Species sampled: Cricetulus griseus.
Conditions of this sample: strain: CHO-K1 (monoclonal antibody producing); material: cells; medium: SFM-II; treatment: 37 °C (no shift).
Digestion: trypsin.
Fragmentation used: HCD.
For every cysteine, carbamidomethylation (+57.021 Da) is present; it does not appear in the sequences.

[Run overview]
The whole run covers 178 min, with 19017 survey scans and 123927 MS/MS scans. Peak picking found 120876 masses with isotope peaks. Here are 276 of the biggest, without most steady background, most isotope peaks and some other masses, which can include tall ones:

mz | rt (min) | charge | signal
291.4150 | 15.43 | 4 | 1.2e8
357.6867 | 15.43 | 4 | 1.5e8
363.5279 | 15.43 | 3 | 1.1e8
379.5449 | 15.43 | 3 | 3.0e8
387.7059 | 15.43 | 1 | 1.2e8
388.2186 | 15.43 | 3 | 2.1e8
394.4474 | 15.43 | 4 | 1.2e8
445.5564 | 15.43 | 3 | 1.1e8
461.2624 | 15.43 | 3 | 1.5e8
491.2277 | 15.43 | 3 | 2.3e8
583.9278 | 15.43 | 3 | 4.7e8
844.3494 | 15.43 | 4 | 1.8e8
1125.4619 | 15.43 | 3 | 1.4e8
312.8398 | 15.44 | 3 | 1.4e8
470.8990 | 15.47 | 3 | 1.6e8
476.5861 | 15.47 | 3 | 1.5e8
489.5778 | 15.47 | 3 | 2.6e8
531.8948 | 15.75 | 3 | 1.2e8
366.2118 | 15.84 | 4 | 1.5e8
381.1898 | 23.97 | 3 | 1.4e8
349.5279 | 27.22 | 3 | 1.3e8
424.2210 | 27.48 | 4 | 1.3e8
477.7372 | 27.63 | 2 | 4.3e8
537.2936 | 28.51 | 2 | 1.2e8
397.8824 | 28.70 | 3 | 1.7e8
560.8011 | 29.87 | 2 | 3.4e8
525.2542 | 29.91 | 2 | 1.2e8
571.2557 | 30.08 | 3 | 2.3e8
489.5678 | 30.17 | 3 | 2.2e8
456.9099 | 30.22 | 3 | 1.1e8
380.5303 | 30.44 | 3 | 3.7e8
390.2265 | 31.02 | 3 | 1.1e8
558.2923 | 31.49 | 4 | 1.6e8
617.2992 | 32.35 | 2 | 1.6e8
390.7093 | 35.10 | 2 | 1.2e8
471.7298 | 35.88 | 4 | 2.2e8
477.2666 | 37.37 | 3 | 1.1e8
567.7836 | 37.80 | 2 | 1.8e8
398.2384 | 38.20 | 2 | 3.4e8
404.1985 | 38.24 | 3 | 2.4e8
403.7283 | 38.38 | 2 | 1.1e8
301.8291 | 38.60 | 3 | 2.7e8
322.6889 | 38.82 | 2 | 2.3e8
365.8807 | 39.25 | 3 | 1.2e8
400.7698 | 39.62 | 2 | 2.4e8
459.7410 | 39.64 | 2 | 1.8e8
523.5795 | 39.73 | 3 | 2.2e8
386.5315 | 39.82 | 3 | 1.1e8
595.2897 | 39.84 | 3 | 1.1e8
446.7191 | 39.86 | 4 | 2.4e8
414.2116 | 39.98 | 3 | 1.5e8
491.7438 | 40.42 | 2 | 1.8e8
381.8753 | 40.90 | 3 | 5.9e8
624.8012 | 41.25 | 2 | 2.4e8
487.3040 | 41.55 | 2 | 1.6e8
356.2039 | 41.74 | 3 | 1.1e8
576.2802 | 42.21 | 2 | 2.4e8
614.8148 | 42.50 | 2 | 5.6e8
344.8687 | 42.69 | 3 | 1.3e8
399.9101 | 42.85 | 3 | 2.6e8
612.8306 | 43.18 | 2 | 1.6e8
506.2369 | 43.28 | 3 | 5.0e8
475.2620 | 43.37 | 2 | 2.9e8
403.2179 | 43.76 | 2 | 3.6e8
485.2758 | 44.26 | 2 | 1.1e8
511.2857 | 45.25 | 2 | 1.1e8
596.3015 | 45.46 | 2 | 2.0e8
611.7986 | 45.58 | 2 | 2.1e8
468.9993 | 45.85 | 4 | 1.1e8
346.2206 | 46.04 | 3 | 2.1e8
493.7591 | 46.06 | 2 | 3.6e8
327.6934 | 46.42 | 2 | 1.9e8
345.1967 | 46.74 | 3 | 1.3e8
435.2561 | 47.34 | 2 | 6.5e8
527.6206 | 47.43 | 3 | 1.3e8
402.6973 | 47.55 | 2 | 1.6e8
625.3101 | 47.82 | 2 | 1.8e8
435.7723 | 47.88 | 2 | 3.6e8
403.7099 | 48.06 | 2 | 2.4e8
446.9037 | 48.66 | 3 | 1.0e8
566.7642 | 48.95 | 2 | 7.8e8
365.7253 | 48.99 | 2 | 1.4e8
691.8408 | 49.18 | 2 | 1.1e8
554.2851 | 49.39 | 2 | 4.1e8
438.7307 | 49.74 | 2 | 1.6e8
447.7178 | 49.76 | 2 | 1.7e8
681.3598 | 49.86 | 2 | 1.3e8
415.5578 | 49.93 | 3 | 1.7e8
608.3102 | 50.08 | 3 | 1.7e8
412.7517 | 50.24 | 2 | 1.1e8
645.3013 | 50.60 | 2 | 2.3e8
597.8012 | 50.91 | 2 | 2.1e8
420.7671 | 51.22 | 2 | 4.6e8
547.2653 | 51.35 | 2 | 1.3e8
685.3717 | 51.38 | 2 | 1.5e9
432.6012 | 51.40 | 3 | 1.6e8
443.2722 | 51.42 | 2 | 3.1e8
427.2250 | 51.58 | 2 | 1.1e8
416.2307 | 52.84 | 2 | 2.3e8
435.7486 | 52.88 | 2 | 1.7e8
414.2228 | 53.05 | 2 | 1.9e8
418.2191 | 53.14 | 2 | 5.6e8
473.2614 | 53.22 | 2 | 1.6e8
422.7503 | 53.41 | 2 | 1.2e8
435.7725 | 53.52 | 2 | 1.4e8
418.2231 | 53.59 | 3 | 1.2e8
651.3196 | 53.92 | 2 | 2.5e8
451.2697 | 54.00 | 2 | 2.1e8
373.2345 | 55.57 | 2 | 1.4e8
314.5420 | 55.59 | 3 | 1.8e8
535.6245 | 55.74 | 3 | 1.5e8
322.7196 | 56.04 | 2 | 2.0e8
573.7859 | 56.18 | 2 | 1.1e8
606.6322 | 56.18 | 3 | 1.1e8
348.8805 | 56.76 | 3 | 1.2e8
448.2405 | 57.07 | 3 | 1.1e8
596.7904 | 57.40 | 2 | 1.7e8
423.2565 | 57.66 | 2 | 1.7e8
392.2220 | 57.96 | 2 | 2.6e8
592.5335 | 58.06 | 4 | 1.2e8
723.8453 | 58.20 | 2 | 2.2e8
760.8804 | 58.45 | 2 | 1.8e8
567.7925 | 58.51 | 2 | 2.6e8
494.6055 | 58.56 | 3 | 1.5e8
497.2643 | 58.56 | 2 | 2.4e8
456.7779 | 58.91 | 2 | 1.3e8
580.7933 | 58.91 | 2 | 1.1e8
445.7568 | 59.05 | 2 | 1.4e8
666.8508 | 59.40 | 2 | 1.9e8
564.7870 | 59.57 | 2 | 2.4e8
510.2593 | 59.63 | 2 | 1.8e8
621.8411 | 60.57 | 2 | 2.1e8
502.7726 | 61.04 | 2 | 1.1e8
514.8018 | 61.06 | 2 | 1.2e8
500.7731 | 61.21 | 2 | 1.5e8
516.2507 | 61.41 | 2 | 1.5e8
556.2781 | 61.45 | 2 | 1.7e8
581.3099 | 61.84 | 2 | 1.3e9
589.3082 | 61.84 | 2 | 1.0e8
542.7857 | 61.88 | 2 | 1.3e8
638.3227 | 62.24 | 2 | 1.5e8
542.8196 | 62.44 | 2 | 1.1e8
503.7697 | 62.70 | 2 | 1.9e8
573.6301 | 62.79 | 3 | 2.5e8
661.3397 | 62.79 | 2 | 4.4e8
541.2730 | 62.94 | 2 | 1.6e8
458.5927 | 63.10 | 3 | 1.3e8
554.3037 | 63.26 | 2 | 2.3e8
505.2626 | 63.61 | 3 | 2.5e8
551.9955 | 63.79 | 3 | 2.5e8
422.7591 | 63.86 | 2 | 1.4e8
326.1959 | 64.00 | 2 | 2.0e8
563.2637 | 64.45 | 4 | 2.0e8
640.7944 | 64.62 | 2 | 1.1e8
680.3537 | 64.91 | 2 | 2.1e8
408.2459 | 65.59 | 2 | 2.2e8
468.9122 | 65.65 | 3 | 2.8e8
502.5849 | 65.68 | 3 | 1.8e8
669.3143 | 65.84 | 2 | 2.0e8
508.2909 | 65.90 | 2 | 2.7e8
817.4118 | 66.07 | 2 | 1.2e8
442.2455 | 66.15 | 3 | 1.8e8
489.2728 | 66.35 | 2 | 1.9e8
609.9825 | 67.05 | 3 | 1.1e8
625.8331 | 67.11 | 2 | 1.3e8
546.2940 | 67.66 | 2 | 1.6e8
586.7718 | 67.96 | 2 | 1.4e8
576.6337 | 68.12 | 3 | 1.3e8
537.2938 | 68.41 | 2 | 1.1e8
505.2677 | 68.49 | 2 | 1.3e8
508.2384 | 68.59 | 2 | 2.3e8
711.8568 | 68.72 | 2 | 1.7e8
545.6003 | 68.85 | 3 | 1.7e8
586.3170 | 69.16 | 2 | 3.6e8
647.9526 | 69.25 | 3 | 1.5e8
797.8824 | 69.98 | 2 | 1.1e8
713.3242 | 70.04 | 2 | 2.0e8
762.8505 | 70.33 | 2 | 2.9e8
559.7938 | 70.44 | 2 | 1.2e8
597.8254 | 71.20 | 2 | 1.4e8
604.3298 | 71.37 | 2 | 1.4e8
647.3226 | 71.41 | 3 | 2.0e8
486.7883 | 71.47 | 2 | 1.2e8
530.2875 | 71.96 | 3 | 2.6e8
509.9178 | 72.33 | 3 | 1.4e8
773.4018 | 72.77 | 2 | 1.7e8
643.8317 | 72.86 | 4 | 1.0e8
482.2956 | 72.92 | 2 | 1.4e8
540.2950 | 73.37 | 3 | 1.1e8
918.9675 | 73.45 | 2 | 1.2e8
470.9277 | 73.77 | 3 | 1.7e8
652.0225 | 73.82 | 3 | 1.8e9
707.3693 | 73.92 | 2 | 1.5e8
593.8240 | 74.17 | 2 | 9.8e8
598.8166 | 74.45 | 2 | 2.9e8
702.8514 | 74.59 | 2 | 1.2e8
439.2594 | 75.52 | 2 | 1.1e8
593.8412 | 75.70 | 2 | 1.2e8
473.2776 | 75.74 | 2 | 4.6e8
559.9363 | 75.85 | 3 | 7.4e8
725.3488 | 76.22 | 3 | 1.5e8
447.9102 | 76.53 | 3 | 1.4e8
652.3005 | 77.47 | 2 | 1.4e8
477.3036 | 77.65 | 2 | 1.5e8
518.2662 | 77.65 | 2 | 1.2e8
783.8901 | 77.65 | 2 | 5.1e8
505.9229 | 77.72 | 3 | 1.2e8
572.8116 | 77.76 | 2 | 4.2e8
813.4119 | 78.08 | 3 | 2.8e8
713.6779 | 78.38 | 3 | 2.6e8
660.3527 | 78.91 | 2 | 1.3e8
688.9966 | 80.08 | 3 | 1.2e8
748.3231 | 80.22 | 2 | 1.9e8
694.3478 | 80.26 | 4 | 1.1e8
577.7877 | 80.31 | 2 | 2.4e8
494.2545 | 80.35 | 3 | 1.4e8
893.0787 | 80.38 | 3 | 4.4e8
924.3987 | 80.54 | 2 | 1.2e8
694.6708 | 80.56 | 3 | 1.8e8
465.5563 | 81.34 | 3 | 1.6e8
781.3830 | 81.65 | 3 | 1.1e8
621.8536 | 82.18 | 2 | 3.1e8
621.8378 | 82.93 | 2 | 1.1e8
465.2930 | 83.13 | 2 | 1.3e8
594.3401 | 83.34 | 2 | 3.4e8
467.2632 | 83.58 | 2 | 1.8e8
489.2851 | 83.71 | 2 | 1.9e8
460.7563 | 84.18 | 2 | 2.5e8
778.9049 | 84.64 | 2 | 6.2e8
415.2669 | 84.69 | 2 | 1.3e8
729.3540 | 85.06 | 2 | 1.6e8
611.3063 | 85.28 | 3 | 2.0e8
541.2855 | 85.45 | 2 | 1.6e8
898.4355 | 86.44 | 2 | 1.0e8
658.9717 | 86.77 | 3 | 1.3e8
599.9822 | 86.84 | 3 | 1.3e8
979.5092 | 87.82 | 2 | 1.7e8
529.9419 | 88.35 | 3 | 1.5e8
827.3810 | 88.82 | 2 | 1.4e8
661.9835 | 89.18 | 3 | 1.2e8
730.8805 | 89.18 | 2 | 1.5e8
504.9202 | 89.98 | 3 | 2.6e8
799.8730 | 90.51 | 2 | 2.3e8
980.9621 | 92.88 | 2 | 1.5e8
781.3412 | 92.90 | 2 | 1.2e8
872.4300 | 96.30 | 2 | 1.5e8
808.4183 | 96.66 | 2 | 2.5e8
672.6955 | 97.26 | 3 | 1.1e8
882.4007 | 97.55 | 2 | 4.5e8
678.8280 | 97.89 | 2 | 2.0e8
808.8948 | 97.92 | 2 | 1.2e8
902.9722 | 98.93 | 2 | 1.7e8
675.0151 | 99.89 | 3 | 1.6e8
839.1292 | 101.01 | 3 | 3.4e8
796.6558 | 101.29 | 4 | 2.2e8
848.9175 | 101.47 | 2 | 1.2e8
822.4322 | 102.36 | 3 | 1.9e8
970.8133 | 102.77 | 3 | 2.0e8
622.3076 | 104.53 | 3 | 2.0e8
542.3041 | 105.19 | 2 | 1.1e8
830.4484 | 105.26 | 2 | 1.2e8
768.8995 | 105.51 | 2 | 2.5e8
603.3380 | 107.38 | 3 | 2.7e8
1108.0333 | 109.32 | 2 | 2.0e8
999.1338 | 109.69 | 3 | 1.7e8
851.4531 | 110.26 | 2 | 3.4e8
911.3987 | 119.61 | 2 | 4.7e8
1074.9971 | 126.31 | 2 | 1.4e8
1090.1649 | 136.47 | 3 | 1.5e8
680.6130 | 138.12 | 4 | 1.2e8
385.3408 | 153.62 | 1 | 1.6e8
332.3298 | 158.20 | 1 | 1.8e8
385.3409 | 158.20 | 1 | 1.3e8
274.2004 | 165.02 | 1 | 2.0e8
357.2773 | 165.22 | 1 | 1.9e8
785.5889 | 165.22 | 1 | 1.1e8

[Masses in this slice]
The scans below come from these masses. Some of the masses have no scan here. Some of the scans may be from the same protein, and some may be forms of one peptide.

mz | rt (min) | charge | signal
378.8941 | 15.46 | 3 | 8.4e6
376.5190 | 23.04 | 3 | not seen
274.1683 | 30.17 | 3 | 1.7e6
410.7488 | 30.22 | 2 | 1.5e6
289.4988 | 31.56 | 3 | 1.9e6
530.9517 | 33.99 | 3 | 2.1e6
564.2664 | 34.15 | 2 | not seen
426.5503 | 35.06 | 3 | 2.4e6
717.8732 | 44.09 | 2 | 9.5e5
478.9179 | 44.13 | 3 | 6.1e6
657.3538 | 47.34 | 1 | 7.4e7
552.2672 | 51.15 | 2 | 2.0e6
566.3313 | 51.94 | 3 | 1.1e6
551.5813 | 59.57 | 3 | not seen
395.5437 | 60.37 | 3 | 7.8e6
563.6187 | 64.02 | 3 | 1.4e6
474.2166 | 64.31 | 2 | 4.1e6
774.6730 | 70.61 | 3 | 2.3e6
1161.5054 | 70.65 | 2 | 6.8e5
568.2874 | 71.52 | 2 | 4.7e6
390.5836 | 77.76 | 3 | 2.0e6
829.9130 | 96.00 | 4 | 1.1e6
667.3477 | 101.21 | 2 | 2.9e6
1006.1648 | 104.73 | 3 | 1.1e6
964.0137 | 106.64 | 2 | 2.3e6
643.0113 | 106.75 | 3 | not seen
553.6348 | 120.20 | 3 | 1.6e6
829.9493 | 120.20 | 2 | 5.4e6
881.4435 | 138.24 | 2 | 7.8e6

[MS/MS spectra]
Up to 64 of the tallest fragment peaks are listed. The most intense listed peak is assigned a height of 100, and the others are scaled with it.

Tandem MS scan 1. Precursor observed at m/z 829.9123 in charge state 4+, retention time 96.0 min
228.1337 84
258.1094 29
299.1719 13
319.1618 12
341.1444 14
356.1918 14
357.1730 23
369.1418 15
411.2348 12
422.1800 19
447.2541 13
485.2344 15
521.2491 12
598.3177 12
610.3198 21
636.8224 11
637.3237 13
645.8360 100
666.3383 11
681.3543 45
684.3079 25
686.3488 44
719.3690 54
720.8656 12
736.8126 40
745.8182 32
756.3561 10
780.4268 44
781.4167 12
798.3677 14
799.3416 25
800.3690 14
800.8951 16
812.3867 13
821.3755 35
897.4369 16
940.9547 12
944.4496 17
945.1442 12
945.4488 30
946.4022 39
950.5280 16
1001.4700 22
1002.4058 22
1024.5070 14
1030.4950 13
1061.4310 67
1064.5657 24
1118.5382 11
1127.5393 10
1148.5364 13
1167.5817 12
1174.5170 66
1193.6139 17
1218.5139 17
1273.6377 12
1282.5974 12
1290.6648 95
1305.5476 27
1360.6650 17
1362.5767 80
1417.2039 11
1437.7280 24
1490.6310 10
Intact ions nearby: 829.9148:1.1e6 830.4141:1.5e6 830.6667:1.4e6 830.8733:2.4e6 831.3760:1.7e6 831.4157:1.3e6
Ion assignments: [(319.1618, "y3 +DGK"), (447.2541, "y4 +K"), (610.3198, "y5 +Y"), (681.3543, "y6 +A"), (780.4268, "y7 +V"), (950.5280, "y9 +GL"), (1064.5657, "y10 +N"), (1193.6139, "y11 +E"), (1290.6648, "y12 +P"), (645.8360, "y12^2"), (1437.7280, "y13 +F"), (719.3690, "y13^2"), (1167.5817, "y20^2"), (228.1337, "b2 +VQ"), (357.1730, "b3 +E"), (485.2344, "b4 +Q"), (598.3177, "b5 +L"), (1273.6377, "y12-17"), (637.3237, "b6-18"), (258.1094, "int QE"), (341.1444, "int PEN")]
Possible identities:
1. VQEQLGNDVVEKYDYVFPENGLVAYKDGK, 99%
Likely also present: AVQGMLDFDYVCSR, charge 2, m/z 830.88; its peaks: b3 299.1719, b4 356.1918, y3 422.1800, y4 521.2491, y5 684.3079, y6 799.3416, y7 946.4022, y8 1061.4310, y9 1174.5170, y10 1305.5476, y11 1362.5767, y12 1490.6310

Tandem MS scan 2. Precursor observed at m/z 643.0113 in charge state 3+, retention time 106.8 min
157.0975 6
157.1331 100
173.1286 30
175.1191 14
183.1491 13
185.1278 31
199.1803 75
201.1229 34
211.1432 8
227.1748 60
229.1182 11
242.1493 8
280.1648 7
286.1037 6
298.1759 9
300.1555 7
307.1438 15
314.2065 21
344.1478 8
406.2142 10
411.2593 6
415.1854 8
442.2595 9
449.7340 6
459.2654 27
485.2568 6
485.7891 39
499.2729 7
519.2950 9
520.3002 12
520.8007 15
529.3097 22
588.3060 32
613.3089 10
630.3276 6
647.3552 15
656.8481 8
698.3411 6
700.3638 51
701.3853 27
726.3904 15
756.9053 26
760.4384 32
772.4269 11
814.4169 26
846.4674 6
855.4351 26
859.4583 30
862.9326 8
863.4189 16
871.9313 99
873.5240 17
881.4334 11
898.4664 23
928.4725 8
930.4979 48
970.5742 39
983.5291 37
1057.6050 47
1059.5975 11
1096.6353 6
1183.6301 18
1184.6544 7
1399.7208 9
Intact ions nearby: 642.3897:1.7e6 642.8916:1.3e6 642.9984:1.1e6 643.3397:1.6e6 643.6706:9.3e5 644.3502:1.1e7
Ion assignments: [(175.1191, "y1 +R"), (459.2654, "y4 +GIN"), (588.3060, "y5 +E"), (701.3853, "y6 +L"), (772.4269, "y7 +A"), (859.4583, "y8 +S"), (930.4979, "y9 +A"), (201.1229, "b2 +TV"), (314.2065, "b3 +L"), (442.2595, "b4 +Q"), (898.4664, "b8"), (855.4351, "y16-17^2"), (881.4334, "b8-17"), (173.1286, "a2"), (300.1555, "int LEG")]
Possible identities:
1. TVLQIDNNVASALEGINR, 99%
Likely also present: LLSPLLQIVCK, charge 2, m/z 642.39; its peaks: b2 227.1748, y2 307.1438, b4 411.2593, y4 519.2950, y5 647.3552, y6 760.4384, y7 873.5240, y8 970.5742, y9 1057.6050

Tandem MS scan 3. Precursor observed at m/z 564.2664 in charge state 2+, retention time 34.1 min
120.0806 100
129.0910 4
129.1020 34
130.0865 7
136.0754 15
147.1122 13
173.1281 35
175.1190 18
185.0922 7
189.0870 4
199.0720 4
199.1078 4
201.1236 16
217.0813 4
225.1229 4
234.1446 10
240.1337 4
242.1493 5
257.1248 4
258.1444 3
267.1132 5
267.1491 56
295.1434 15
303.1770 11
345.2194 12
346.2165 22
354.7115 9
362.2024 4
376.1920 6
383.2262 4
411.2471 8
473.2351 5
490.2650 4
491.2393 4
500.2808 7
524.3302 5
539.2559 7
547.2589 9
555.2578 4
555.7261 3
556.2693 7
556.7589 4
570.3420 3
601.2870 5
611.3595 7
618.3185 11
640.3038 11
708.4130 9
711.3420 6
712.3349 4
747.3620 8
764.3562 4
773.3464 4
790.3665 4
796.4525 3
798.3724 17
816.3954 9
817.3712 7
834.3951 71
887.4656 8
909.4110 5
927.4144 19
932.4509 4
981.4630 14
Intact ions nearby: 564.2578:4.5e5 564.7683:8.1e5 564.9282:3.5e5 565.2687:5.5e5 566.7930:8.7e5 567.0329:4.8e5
Ion assignments: [(175.1190, "y1 +R"), (376.1920, "y3 +SN"), (539.2559, "y4 +Y"), (640.3038, "y5 +T"), (711.3420, "y6 +A"), (798.3724, "y7 +S"), (927.4144, "y8 +E"), (201.1236, "b2 +SL"), (909.4110, "y8-18"), (173.1281, "a2"), (136.0754, "imm Y")]
Possible identities:
1. SLESATYSNR, 99%

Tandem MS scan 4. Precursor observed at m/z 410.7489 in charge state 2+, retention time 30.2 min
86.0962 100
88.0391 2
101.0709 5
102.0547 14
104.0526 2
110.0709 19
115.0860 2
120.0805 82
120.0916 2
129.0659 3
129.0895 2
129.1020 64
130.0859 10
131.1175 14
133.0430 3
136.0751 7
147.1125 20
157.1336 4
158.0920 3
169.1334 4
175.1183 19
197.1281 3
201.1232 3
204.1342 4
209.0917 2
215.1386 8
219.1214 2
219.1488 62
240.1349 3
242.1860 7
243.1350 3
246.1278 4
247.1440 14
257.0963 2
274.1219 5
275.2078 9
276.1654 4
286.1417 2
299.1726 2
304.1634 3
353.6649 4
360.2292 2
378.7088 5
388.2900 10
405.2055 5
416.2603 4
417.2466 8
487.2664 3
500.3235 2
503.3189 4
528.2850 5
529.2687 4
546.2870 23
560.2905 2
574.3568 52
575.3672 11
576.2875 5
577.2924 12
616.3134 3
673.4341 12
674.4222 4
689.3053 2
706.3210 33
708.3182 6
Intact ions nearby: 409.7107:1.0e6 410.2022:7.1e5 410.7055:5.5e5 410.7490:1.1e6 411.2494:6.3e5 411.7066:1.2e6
Ion assignments: [(147.1125, "y1 +K"), (275.2078, "y2 +K"), (388.2900, "y3 +L"), (503.3189, "y4 +D"), (574.3568, "y5 +A"), (247.1440, "b2 +FV"), (546.2870, "b5 +ADL"), (129.1020, "y1-18"), (130.0859, "y1-17"), (528.2850, "b5-18"), (219.1488, "a2"), (242.1860, "int LK"), (286.1417, "int VAD"), (86.0962, "imm L/I"), (88.0391, "imm D"), (120.0805, "imm F")]
Possible identities:
1. FVADLKK, 99%

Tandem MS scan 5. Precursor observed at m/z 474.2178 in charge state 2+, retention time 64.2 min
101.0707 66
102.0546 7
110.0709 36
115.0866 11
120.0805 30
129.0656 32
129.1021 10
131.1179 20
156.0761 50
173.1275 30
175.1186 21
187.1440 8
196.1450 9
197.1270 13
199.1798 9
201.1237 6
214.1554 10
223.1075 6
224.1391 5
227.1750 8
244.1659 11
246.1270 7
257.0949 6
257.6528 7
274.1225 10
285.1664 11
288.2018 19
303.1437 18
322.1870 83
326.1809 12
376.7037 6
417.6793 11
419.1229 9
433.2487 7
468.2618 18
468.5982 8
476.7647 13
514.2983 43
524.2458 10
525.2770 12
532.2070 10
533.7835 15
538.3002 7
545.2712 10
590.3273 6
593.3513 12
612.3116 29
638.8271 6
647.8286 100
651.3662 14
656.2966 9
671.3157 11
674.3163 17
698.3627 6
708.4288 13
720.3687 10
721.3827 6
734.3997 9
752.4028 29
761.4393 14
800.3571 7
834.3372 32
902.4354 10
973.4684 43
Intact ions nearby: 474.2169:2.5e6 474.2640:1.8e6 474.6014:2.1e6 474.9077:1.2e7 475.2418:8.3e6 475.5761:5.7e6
Ion assignments: [(156.0761, "y1 +H"), (303.1437, "y2 +F"), (545.2712, "y4 +EL"), (674.3163, "y5 +E"), (834.3372, "y6 +C"), (417.6793, "y6^2"), (274.1225, "b2 +IC"), (532.2070, "b4 +EE"), (656.2966, "y5-18"), (246.1270, "a2"), (419.1229, "int CEE"), (102.0546, "imm E"), (110.0709, "imm H"), (120.0805, "imm F")]
Possible identities:
1. ICEELFH, 99%
Likely also present: GAAGRPLEFSDFR, charge 3, m/z 474.91; its peaks: b2 129.0656, y1 175.1186, y2 322.1870, y4 524.2458, y5 671.3157, b8 752.4028, y6 800.3571

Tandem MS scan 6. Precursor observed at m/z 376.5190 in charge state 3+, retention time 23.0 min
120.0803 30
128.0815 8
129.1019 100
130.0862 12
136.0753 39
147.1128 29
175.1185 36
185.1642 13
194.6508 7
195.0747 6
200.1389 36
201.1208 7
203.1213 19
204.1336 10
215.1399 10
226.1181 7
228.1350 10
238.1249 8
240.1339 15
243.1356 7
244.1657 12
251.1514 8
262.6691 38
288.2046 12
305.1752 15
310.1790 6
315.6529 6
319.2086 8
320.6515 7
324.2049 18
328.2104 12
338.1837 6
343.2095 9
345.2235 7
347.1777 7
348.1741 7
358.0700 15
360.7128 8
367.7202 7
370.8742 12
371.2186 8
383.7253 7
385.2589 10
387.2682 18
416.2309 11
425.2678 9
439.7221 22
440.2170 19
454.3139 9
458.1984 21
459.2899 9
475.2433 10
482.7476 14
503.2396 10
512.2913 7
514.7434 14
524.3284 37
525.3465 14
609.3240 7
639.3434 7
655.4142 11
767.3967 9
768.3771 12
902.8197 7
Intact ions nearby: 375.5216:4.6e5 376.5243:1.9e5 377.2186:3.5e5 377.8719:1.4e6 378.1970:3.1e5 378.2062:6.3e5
Ion assignments: [(175.1185, "y1 +R"), (343.2095, "y3 +PA"), (503.2396, "y4 +C"), (320.6515, "y5^2 +H"), (458.1984, "y7^2 +M[+15.9949]Q"), (514.7434, "y8^2 +L"), (185.1642, "a2")]
Possible identities:
1. VLM[+15.9949]QHCPAR, 90%

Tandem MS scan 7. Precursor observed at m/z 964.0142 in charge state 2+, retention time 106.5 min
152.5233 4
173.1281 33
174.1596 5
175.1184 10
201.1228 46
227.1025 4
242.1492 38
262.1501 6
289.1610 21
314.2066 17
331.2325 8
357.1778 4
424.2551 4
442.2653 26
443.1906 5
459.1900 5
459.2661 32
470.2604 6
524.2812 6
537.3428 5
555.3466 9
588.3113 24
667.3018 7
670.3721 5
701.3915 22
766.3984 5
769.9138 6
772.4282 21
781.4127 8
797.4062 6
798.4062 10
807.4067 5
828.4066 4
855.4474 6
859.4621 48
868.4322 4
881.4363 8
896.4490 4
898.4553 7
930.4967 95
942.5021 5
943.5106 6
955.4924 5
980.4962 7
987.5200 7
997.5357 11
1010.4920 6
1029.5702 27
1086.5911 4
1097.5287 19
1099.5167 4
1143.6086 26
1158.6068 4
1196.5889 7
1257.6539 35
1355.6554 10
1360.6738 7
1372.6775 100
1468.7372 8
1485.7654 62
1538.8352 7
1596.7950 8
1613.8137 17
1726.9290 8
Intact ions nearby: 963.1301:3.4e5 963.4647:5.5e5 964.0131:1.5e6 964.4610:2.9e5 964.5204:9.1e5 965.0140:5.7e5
Same neutral mass as scan 2, at another charge and at about the same time. The peaks in common include scan 2's b8, y1, y4, y5, y6, y7, y8 and y9.
Ion assignments: [(175.1184, "y1 +R"), (289.1610, "y2 +N"), (459.2661, "y4 +GI"), (588.3113, "y5 +E"), (701.3915, "y6 +L"), (772.4282, "y7 +A"), (859.4621, "y8 +S"), (930.4967, "y9 +A"), (1029.5702, "y10 +V"), (1143.6086, "y11 +N"), (1257.6539, "y12 +N"), (1372.6775, "y13 +D"), (1485.7654, "y14 +I"), (1613.8137, "y15 +Q"), (807.4067, "y15^2"), (201.1228, "b2 +TV"), (314.2066, "b3 +L"), (442.2653, "b4 +Q"), (555.3466, "b5 +I"), (670.3721, "b6 +D"), (898.4553, "b8 +NN"), (997.5357, "b9 +V"), (1355.6554, "y13-17"), (1596.7950, "y15-17"), (798.4062, "y15-18^2"), (855.4474, "y16-17^2"), (424.2551, "b4-18"), (537.3428, "b5-18"), (766.3984, "b7-18"), (881.4363, "b8-17"), (980.4962, "b9-17"), (173.1281, "a2"), (955.4924, "precursor-17^2"), (242.1492, "int LQ"), (357.1778, "int QID"), (443.1906, "int DNNV"), (470.2604, "int LQID")]
Possible identities:
1. TVLQIDNNVASALEGINR, 99%
Likely also present: GPSGLGFNIVGGTDQQYVSNDSGIYVSR, charge 3, m/z 963.13; its peaks: y2 262.1501, y4 524.2812, y7 781.4127, y8 896.4490, b10 942.5021, y9 1010.4920, y11 1196.5889

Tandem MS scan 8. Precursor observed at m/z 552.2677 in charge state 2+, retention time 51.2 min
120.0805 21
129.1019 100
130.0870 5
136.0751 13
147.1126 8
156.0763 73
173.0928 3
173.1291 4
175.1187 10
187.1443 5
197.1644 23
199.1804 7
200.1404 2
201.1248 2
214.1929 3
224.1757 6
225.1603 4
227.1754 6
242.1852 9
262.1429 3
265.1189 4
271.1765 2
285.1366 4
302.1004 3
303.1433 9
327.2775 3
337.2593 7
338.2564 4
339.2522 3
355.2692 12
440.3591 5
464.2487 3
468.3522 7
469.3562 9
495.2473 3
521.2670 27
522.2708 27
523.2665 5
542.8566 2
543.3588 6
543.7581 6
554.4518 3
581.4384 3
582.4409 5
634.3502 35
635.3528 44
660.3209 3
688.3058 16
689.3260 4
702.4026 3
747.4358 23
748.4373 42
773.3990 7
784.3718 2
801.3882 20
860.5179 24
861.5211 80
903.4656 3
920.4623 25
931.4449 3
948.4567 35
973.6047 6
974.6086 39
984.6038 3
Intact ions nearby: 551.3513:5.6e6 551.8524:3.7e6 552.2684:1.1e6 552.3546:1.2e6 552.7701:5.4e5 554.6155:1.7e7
Relative to scan 5, the neutral mass is about 156.10 Da heavier. Shared peaks include that scan's y1 and y2. Shifted by that mass: scan 5's b4 to 688.3058 (b5 here).
Ion assignments: [(156.0763, "y1 +H"), (303.1433, "y2 +F"), (688.3058, "b5"), (801.3882, "b6 +L"), (948.4567, "b7 +F"), (773.3990, "a6"), (920.4623, "a7"), (543.7581, "precursor-17^2"), (120.0805, "imm F")]
Possible identities:
1. RICEELFH, 90%

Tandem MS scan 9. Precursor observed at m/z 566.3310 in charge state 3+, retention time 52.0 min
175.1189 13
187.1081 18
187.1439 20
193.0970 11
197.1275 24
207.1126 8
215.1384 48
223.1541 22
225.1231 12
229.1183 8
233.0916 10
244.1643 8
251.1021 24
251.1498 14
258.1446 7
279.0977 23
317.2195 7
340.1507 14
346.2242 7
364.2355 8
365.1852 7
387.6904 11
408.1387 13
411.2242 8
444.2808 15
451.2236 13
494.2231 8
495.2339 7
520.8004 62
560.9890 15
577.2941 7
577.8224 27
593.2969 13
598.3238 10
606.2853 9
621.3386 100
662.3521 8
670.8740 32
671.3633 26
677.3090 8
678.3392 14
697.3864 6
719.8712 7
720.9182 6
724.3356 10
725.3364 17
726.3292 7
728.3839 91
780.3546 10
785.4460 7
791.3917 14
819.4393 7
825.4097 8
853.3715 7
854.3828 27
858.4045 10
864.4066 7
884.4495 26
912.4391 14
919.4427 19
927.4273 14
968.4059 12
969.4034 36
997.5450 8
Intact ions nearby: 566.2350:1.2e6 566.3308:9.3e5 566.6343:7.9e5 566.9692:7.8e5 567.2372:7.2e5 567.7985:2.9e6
Ion assignments: [(444.2808, "y4"), (258.1446, "b2 +KE"), (598.3238, "b6"), (697.3864, "b7 +V"), (577.8224, "b11^2")]
Possible identities:
1. KESGPVVETVKVPLSK, 90%
Likely also present: YDEMVESMK, charge 2, m/z 566.23; its peaks: b2 279.0977, y3 365.1852, b3 408.1387, y4 494.2231, y5 593.2969, y6 724.3356, y8 968.4059

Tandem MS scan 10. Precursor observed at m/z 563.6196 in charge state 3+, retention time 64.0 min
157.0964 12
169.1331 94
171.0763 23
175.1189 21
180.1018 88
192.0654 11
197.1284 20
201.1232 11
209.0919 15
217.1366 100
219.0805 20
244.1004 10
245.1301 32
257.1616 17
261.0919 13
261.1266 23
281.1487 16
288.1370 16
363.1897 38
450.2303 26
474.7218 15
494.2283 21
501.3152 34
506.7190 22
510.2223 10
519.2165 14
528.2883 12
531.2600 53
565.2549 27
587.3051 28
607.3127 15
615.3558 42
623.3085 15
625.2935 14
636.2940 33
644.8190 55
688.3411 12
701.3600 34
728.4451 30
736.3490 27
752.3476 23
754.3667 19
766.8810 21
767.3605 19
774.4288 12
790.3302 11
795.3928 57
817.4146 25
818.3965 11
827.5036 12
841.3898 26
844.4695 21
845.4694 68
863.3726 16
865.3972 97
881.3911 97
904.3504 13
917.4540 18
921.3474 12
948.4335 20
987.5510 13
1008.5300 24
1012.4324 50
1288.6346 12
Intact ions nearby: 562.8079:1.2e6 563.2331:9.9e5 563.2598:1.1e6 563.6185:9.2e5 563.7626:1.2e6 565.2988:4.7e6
Ion assignments: [(501.3152, "y4"), (615.3558, "y5 +N"), (728.4451, "y6 +I"), (827.5036, "y7 +V"), (987.5510, "y8 +C"), (587.3051, "y10^2 +GE"), (1288.6346, "y11 +D"), (644.8190, "y11^2"), (701.3600, "y12^2 +I"), (766.8810, "y13^2 +M"), (795.3928, "y14^2 +G"), (157.0964, "b2 +VG"), (288.1370, "b3 +M")]
Possible identities:
1. VGMIDGECVINPTRK, 99%
Likely also present: LMEEIM[+15.9949]SEK, charge 2, m/z 563.26; its peaks: b2 245.1301, y3 363.1897, y4 510.2223, y5 623.3085, y6 752.3476, y7 881.3911, y8 1012.4324

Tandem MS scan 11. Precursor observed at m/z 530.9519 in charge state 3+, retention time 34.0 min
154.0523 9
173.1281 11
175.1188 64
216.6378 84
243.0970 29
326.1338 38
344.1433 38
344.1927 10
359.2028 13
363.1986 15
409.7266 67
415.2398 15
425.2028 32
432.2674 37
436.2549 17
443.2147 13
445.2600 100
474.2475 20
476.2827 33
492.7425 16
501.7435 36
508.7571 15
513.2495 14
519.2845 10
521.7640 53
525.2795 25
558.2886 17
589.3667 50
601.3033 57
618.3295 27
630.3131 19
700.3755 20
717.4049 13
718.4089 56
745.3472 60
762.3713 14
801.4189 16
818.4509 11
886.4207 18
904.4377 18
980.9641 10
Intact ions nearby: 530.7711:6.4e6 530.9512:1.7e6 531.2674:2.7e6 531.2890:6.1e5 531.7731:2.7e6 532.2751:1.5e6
Ion assignments: [(175.1188, "y1 +R"), (363.1986, "y3 +TS"), (476.2827, "y4 +L"), (589.3667, "y5 +I"), (718.4089, "y6 +E"), (745.3472, "b7"), (501.7435, "b9^2 +KE"), (558.2886, "b10^2 +I"), (415.2398, "y7-17^2"), (492.7425, "b9-18^2"), (525.2795, "precursor-17^3")]
Possible identities:
1. REIGSSDKEILTSR, 99%

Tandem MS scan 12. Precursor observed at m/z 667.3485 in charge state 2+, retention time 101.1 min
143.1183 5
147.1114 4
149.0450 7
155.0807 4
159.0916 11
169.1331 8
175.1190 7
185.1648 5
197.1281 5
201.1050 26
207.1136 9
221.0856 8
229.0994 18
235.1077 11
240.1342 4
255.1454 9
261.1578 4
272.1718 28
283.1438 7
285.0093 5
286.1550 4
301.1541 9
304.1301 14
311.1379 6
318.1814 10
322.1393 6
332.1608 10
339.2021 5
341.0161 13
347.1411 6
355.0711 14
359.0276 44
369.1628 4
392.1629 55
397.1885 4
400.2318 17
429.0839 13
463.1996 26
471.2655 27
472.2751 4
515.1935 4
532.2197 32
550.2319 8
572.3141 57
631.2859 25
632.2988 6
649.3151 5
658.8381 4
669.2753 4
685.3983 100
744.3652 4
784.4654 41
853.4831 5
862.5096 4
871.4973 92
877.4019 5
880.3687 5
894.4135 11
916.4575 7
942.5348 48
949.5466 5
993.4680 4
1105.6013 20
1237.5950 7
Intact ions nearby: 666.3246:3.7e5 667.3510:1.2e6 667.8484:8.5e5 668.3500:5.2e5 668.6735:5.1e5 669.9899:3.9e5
Ion assignments: [(175.1190, "y1 +R"), (272.1718, "y2 +P"), (784.4654, "y7"), (871.4973, "y8 +S"), (1105.6013, "y10 +FS"), (229.0994, "b2 +MP"), (463.1996, "b4 +FS"), (550.2319, "b5 +S"), (255.1454, "y2-17"), (853.4831, "y8-18"), (532.2197, "b5-18"), (201.1050, "a2"), (658.8381, "precursor-17^2"), (304.1301, "int FSS-18"), (322.1393, "int FSS"), (332.1608, "int PFS")]
Possible identities:
1. MPFSSLLGQTPR, 65%

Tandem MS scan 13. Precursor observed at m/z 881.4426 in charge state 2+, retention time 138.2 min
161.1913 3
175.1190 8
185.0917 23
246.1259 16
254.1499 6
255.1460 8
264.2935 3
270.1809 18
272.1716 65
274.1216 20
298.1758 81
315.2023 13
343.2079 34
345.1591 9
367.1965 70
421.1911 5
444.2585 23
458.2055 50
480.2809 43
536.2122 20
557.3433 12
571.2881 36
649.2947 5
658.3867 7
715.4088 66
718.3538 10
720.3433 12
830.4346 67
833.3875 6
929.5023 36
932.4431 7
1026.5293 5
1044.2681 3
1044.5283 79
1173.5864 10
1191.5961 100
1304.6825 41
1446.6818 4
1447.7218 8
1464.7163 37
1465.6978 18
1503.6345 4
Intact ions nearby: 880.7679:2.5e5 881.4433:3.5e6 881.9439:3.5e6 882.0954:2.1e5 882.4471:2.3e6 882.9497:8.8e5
Ion assignments: [(175.1190, "y1 +R"), (272.1716, "y2 +P"), (343.2079, "y3 +A"), (444.2585, "y4 +T"), (557.3433, "y5 +L"), (658.3867, "y6 +T"), (715.4088, "y7 +G"), (830.4346, "y8 +D"), (929.5023, "y9 +V"), (1044.5283, "y10 +D"), (1191.5961, "y11 +F"), (1304.6825, "y12 +L"), (1464.7163, "y13 +C"), (185.0917, "b2 +[+42.0106]-AA"), (298.1758, "b3 +L"), (458.2055, "b4 +C"), (571.2881, "b5 +L"), (718.3538, "b6 +F"), (833.3875, "b7 +D"), (932.4431, "b8 +V"), (255.1460, "y2-17"), (1026.5293, "y10-18"), (1173.5864, "y11-18"), (270.1809, "a3"), (246.1259, "int LC-28"), (274.1216, "int LC"), (345.1591, "int ALC"), (421.1911, "int CLF"), (536.2122, "int CLFD")]
Possible identities:
1. [+42.0106]-AALCLFDVDGTLTAPR, 99%

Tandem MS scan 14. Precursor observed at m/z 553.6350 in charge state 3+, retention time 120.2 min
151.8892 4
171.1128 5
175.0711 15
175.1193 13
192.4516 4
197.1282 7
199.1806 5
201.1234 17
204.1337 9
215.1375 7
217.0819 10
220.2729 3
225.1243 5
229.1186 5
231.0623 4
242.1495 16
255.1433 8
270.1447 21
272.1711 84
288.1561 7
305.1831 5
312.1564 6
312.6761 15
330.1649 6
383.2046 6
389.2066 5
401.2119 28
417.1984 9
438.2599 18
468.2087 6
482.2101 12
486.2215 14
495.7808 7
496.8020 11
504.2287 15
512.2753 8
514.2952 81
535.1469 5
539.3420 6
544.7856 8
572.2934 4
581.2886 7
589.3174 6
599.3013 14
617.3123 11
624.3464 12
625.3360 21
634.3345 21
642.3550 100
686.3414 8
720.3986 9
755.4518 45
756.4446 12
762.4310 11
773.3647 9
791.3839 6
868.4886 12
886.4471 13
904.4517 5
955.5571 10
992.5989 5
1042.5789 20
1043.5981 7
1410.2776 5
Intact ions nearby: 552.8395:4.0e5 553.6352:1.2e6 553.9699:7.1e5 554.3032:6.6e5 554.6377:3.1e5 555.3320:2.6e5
Ion assignments: [(175.1193, "y1 +R"), (272.1711, "y2 +P"), (401.2119, "y3 +E"), (514.2952, "y4 +I"), (642.3550, "y5 +Q"), (755.4518, "y6 +L"), (955.5571, "y8 +SL"), (1042.5789, "y9 +S"), (175.0711, "b2 +SS"), (288.1561, "b3 +L"), (389.2066, "b4 +T"), (504.2287, "b5 +D"), (617.3123, "b6 +I"), (791.3839, "b8 +SS"), (904.4517, "b9 +L"), (255.1433, "y2-17"), (383.2046, "y3-18"), (624.3464, "y5-18"), (625.3360, "y5-17"), (312.6761, "y5-18^2"), (270.1447, "b3-18"), (486.2215, "b5-18"), (599.3013, "b6-18"), (686.3414, "b7-18"), (773.3647, "b8-18"), (886.4471, "b9-18"), (589.3174, "a6"), (197.1282, "int LT-18"), (201.1234, "int SL"), (215.1375, "int LT"), (217.0819, "int TD"), (229.1186, "int DI"), (242.1495, "int LQ"), (312.1564, "int LTD-18"), (330.1649, "int LTD"), (417.1984, "int SLTD")]
Possible identities:
1. SSLTDISSLLQIEPR, 99%

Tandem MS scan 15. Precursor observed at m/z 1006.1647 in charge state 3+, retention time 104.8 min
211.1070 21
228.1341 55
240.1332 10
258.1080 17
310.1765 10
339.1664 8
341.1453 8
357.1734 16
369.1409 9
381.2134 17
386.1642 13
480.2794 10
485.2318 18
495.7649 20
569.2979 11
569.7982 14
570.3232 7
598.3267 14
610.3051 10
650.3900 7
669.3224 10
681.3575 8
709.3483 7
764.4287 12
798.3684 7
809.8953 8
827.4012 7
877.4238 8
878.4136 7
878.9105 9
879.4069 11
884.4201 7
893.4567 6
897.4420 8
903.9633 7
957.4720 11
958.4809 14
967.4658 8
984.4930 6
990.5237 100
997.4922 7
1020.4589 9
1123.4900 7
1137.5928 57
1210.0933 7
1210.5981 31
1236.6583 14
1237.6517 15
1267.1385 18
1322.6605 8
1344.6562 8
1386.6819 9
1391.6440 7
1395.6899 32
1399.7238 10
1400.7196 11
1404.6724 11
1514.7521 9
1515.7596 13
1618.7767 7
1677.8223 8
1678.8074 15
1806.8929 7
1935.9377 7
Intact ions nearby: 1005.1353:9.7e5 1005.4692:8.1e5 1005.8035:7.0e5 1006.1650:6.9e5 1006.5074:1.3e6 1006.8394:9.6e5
Compared with scan 1, the neutral mass is about 300.15 Da lighter. The peaks in common include scan 1's b2, b3, b4 and b5. Moved by the same mass: scan 1's y5 to 310.1765 (y2 here), y6 to 381.2134 (y3 here), y7 to 480.2794 (y4 here), y9 to 650.3900 (y6 here), y10 to 764.4287 (y7 here).
Ion assignments: [(310.1765, "y2 +YK"), (381.2134, "y3 +A"), (480.2794, "y4 +V"), (650.3900, "y6 +GL"), (764.4287, "y7 +N"), (990.5237, "y9 +PE"), (495.7649, "y9^2"), (1137.5928, "y10 +F"), (569.2979, "y10^2"), (1236.6583, "y11 +V"), (1399.7238, "y12 +Y"), (1514.7521, "y13 +D"), (1677.8223, "y14 +Y"), (1210.0933, "y21^2"), (228.1341, "b2 +VQ"), (357.1734, "b3 +E"), (485.2318, "b4 +Q"), (598.3267, "b5 +L"), (884.4201, "b8 +GND"), (1386.6819, "y24-17^2"), (211.1070, "b2-17"), (339.1664, "b3-18"), (1322.6605, "b12-17"), (570.3232, "a5"), (258.1080, "int QE"), (341.1453, "int PEN"), (386.1642, "int QEQ"), (569.7982, "y10^2 13C"), (1237.6517, "y11 13C"), (1400.7196, "y12 13C"), (1515.7596, "y13 13C")]
Possible identities:
1. VQEQLGNDVVEKYDYVFPENGLVAYK, 99%

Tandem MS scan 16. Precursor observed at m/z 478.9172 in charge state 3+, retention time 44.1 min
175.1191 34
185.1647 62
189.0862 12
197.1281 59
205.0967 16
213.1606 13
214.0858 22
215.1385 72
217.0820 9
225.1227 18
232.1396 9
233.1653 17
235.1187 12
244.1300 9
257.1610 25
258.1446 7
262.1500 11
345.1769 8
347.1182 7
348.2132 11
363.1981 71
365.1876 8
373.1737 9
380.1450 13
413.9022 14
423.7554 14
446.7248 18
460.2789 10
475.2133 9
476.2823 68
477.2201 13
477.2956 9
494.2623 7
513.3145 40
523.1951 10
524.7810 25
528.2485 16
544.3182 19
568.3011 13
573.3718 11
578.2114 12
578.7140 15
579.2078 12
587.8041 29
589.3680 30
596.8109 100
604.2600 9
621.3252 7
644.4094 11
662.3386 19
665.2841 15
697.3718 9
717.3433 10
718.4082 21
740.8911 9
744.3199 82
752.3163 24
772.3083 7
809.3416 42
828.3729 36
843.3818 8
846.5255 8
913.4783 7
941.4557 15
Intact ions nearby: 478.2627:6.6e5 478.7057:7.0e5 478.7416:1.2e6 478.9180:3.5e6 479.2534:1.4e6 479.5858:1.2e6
Relative to scan 11, this peptide measures about 156.10 Da lighter. Shared peaks include scan 11's y1, y3, y4, y5 and y6.
Ion assignments: [(175.1191, "y1 +R"), (262.1500, "y2 +S"), (363.1981, "y3 +T"), (476.2823, "y4 +L"), (589.3680, "y5 +I"), (718.4082, "y6 +E"), (423.7554, "y7^2 +K"), (524.7810, "y9^2 +SD"), (568.3011, "y10^2 +S"), (596.8109, "y11^2 +G"), (717.3433, "b7"), (587.8041, "y11-18^2"), (225.1227, "b2-18"), (828.3729, "b8-18"), (941.4557, "b9-18"), (215.1385, "a2"), (189.0862, "int TS"), (244.1300, "int DK"), (258.1446, "int KE"), (345.1769, "int IGSS"), (347.1182, "int GSSD"), (373.1737, "int DKE")]
Possible identities:
1. EIGSSDKEILTSR, 99%

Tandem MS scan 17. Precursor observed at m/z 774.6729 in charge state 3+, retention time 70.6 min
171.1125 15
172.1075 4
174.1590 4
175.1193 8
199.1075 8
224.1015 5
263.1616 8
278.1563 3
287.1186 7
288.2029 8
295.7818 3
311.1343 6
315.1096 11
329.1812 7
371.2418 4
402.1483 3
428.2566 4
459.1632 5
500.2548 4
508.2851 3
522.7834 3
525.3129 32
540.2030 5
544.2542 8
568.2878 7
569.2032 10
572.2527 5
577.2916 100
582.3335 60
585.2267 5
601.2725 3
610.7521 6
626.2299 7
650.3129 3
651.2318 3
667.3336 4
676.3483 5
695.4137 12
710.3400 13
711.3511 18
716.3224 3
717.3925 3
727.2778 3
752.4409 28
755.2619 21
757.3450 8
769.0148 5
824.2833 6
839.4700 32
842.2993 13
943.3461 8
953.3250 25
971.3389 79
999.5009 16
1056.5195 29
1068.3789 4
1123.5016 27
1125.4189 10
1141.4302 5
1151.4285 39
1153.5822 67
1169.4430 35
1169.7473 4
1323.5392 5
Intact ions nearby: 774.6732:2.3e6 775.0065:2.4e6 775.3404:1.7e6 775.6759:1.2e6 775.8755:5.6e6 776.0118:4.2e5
Ion assignments: [(175.1193, "y1 +R"), (371.2418, "y3 +PV"), (428.2566, "y4 +G"), (525.3129, "y5 +P"), (263.1616, "y5^2"), (582.3335, "y6 +G"), (695.4137, "y7 +L"), (752.4409, "y8 +G"), (839.4700, "y9 +S"), (999.5009, "y10 +C"), (500.2548, "y10^2"), (1056.5195, "y11 +G"), (1153.5822, "y12 +P"), (577.2916, "y12^2"), (676.3483, "y14^2 +PT"), (569.2032, "b4"), (626.2299, "b5 +G"), (755.2619, "b6 +E"), (842.2993, "b7 +S"), (971.3389, "b8 +E"), (1068.3789, "b9 +P"), (1169.4430, "b10 +T"), (585.2267, "b10^2"), (1323.5392, "b12 +PG"), (508.2851, "y5-17"), (568.2878, "y12-18^2"), (667.3336, "y14-18^2"), (824.2833, "b7-18"), (953.3250, "b8-18"), (1151.4285, "b10-18"), (943.3461, "a8"), (769.0148, "precursor-17^3"), (171.1125, "int GL"), (199.1075, "int PT"), (315.1096, "int PGC"), (459.1632, "int PGCSG"), (572.2527, "int PGCSGL")]
Possible identities:
1. [+42.0106]-MEEHGESEPTPGCSGLGPGPVR, 99%

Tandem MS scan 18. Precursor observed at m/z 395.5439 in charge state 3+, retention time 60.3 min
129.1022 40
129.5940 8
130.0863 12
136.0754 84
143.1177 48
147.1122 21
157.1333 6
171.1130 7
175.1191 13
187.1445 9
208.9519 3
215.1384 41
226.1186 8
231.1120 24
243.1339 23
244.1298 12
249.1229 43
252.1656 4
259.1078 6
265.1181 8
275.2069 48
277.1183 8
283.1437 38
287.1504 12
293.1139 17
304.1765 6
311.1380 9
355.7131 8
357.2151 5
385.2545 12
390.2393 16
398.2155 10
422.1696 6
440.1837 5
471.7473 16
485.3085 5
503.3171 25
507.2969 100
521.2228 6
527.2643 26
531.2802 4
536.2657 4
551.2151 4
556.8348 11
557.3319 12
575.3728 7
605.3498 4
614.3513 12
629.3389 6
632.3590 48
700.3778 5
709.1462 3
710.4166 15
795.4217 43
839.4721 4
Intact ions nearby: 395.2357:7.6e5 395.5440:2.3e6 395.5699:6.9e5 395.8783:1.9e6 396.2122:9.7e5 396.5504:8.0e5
Ion assignments: [(147.1122, "y1 +K"), (275.2069, "y2 +K"), (390.2393, "y3 +D"), (503.3171, "y4 +L"), (252.1656, "y4^2"), (632.3590, "y5 +E"), (795.4217, "y6 +Y"), (398.2155, "y6^2"), (471.7473, "y7^2 +F"), (536.2657, "y8^2 +E"), (243.1339, "b2 +IE"), (129.1022, "y1-18"), (130.0863, "y1-17"), (129.5940, "y2-17^2"), (485.3085, "y4-18"), (614.3513, "y5-18"), (527.2643, "y8-18^2"), (215.1384, "a2"), (244.1298, "int DK"), (249.1229, "int EF-28"), (259.1078, "int EF-18"), (265.1181, "int YE-28"), (277.1183, "int EF"), (283.1437, "int FY-28"), (293.1139, "int YE"), (311.1380, "int FY"), (357.2151, "int LDK"), (422.1696, "int EFY-18"), (440.1837, "int EFY"), (521.2228, "int YELD"), (136.0754, "imm Y")]
Possible identities:
1. IEFYELDKK, 99%

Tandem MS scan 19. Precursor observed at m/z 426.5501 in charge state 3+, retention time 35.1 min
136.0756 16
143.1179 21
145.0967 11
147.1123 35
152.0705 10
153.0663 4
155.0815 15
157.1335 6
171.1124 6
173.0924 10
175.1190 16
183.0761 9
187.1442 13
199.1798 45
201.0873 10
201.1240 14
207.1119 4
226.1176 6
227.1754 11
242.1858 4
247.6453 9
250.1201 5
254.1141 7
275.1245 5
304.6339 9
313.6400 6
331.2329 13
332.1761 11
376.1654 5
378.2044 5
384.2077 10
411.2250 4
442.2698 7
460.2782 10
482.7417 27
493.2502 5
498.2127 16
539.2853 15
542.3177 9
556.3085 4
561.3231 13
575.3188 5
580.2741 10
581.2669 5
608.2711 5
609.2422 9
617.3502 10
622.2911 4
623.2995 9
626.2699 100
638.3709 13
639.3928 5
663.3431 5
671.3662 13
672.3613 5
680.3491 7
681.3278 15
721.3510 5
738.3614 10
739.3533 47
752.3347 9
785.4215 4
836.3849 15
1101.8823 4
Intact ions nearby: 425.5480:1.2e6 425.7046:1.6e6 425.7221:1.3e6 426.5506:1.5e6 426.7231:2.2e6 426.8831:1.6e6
Ion assignments: [(147.1123, "y1 +K"), (331.2329, "y3 +AL"), (460.2782, "y4 +E"), (561.3231, "y5 +T"), (721.3510, "y6 +C"), (836.3849, "y7 +D"), (482.7417, "y8^2 +K"), (539.2853, "y9^2 +I"), (201.0873, "b2 +EA"), (442.2698, "b4 +IK"), (242.1858, "y2-18"), (183.0761, "b2-18"), (173.0924, "a2")]
Possible identities:
1. EAIKDCTEALK, 99%

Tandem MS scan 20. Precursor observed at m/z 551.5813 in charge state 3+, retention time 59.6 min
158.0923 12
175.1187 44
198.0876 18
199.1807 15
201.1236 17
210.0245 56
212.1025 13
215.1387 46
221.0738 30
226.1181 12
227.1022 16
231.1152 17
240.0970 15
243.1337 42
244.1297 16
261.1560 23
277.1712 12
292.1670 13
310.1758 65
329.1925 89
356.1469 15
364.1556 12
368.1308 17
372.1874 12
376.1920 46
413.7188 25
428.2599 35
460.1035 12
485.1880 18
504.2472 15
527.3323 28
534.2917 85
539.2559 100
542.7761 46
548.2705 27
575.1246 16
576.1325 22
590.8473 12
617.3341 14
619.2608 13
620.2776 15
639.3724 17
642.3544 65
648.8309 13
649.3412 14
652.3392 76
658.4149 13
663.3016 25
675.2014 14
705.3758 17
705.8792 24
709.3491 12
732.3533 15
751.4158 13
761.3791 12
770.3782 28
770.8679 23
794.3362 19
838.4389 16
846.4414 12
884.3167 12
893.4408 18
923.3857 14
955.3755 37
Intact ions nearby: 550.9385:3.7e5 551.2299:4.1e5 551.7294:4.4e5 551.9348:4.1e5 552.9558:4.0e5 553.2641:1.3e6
Ion assignments: [(175.1187, "y1 +R"), (376.1920, "y3 +SN"), (539.2559, "y4 +Y"), (652.3392, "y5 +L"), (838.4389, "y7 +SV"), (158.0923, "y1-17"), (198.0876, "b3-18"), (884.3167, "b9-18"), (356.1469, "int PEE"), (485.1880, "int PEEE")]
Possible identities:
1. GSADPEEESVLYSNR, 90%

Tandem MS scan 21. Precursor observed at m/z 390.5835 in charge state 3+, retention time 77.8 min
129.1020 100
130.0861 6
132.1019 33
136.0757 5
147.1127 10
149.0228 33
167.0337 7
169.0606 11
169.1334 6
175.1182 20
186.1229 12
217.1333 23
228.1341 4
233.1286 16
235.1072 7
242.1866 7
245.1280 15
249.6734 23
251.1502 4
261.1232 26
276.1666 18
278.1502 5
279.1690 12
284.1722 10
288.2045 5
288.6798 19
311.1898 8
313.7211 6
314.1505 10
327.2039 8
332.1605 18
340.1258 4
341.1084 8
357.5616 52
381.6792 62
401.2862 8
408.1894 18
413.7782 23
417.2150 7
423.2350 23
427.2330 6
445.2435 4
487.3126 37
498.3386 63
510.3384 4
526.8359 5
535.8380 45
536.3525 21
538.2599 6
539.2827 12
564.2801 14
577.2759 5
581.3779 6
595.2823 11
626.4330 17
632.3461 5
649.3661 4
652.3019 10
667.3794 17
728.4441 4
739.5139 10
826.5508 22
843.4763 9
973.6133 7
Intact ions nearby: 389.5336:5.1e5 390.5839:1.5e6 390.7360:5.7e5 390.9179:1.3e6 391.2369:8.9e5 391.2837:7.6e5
Ion assignments: [(175.1182, "y1 +R"), (288.2045, "y2 +L"), (401.2862, "y3 +L"), (498.3386, "y4 +P"), (249.6734, "y4^2"), (626.4330, "y5 +K"), (313.7211, "y5^2"), (739.5139, "y6 +I"), (826.5508, "y7 +S"), (413.7782, "y7^2"), (973.6133, "y8 +F"), (487.3126, "y8^2"), (535.8380, "y9^2 +P"), (357.5616, "y9^3"), (526.8359, "y9-18^2"), (169.1334, "a2"), (314.1505, "int PFS-18"), (332.1605, "int PFS"), (445.2435, "int PFSI")]
Possible identities:
1. VPFSIKPLLR, 99%

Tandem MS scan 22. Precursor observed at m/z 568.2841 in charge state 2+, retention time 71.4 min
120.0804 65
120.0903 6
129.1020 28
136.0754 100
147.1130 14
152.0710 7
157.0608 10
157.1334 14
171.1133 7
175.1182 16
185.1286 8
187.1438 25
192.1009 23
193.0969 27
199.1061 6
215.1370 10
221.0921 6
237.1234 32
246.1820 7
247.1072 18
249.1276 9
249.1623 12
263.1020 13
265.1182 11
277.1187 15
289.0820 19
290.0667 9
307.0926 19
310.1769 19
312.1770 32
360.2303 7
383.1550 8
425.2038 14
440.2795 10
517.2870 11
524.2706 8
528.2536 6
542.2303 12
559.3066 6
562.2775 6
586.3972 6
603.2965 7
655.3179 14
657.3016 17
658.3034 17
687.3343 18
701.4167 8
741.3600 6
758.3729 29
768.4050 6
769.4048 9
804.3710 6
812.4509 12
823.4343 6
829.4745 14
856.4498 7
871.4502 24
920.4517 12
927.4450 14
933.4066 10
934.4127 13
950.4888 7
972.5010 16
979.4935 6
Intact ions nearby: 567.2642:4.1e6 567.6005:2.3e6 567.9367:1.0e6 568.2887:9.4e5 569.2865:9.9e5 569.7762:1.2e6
Ion assignments: [(147.1130, "y1 +K"), (310.1769, "y2 +Y"), (425.2038, "y3 +D"), (524.2706, "y4 +V"), (687.3343, "y5 +Y"), (758.3729, "y6 +A"), (871.4502, "y7 +L"), (972.5010, "y8 +T"), (265.1182, "b2 +YT"), (129.1020, "y1-18"), (247.1072, "b2-18"), (237.1234, "a2"), (136.0754, "imm Y")]
Possible identities:
1. YTLAYVDYK, 99%

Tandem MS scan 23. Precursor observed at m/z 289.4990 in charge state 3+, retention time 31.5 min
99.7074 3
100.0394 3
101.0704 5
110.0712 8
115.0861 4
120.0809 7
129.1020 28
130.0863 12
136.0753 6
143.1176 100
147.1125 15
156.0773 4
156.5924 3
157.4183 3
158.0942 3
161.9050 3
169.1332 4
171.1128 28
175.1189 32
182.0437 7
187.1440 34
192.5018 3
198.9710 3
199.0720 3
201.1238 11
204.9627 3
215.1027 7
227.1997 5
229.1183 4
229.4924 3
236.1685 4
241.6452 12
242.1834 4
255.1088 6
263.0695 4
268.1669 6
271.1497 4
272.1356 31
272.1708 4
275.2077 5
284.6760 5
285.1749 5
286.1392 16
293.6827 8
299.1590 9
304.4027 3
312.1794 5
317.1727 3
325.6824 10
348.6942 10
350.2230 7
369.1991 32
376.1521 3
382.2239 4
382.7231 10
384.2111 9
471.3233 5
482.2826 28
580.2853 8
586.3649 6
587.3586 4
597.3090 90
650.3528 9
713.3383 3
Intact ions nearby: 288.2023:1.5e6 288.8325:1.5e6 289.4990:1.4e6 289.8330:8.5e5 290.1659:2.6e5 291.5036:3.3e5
Ion assignments: [(175.1189, "y1 +R"), (312.1794, "y2 +H"), (156.5924, "y2^2"), (369.1991, "y3 +G"), (482.2826, "y4 +L"), (241.6452, "y4^2"), (597.3090, "y5 +D"), (299.1590, "y5^2"), (348.6942, "y6^2 +V"), (384.2111, "y7^2 +A"), (171.1128, "b2 +VA"), (158.0942, "y1-17"), (580.2853, "y5-17"), (143.1176, "a2"), (242.1834, "a3"), (201.1238, "int DL-28"), (215.1027, "int VD"), (229.1183, "int DL"), (286.1392, "int AVD"), (110.0712, "imm H")]
Possible identities:
1. VAVDLGHR, 99%

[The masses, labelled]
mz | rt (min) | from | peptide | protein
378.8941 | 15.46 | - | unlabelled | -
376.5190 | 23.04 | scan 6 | VLM[+15.9949]QHCPAR | Kdm2a
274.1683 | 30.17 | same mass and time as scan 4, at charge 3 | FVADLKK | Pmm2
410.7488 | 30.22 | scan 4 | FVADLKK | Pmm2
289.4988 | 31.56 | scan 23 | VAVDLGHR | Pnpt1
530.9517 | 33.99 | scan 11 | REIGSSDKEILTSR | Pnpt1
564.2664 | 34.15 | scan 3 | SLESATYSNR | Tomm34
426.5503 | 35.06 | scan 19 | EAIKDCTEALK | Tomm34
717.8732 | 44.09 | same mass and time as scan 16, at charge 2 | EIGSSDKEILTSR | Pnpt1
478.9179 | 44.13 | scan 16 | EIGSSDKEILTSR | Pnpt1
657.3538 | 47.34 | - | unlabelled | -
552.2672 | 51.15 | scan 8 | RICEELFH | Pmm2
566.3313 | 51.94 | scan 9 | KESGPVVETVKVPLSK | Pnpt1
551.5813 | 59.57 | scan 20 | GSADPEEESVLYSNR | Tomm34
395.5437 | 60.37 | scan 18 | IEFYELDKK | Pmm2
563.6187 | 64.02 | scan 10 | VGMIDGECVINPTRK | Pnpt1
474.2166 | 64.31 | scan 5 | ICEELFH | Pmm2
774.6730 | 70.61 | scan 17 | [+42.0106]-MEEHGESEPTPGCSGLGPGPVR | tRNA-splicing endonuclease subunit SEN15 (A0A3L7HQM1)
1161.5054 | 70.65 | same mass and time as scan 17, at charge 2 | [+42.0106]-MEEHGESEPTPGCSGLGPGPVR | tRNA-splicing endonuclease subunit SEN15 (A0A3L7HQM1)
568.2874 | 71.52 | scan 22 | YTLAYVDYK | Tomm34
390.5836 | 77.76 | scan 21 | VPFSIKPLLR | Tomm34
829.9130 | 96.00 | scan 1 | VQEQLGNDVVEKYDYVFPENGLVAYKDGK | Pmm2
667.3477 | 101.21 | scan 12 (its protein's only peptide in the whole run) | MPFSSLLGQTPR (uncertain) | Dclre1a, if the peptide is right (rests on one peptide)
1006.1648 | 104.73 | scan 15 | VQEQLGNDVVEKYDYVFPENGLVAYK | Pmm2
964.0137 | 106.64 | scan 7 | TVLQIDNNVASALEGINR | Tomm34
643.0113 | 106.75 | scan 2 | TVLQIDNNVASALEGINR | Tomm34
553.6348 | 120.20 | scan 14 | SSLTDISSLLQIEPR | Tomm34
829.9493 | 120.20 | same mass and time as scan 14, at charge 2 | SSLTDISSLLQIEPR | Tomm34
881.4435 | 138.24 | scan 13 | [+42.0106]-AALCLFDVDGTLTAPR | Pmm2

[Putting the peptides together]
- Scans 1, 4, 5, 8, 13, 15 and 18: 7 peptides of Phosphomannomutase (Pmm2, G3GVN0). These scans cover residues 2-17, 48-76, 138-146, 153-159 and 235-242 of its 242 residues.
- Scans 2, 3, 7, 14, 19, 20, 21 and 22: 7 peptides of Mitochondrial import receptor subunit TOM34 (Tomm34, A0A3L7HDR5). These scans cover residues 43-57, 81-90, 101-127, 222-231, 243-253 and 277-291 of its 307 residues.
- Scans 9, 10, 11, 16 and 23: 5 peptides of Polyribonucleotide nucleotidyltransferase 1, mitochondrial (Pnpt1, A0A8C2LVM9). These scans cover residues 53-60, 125-138, 199-213 and 607-622 of its 790 residues.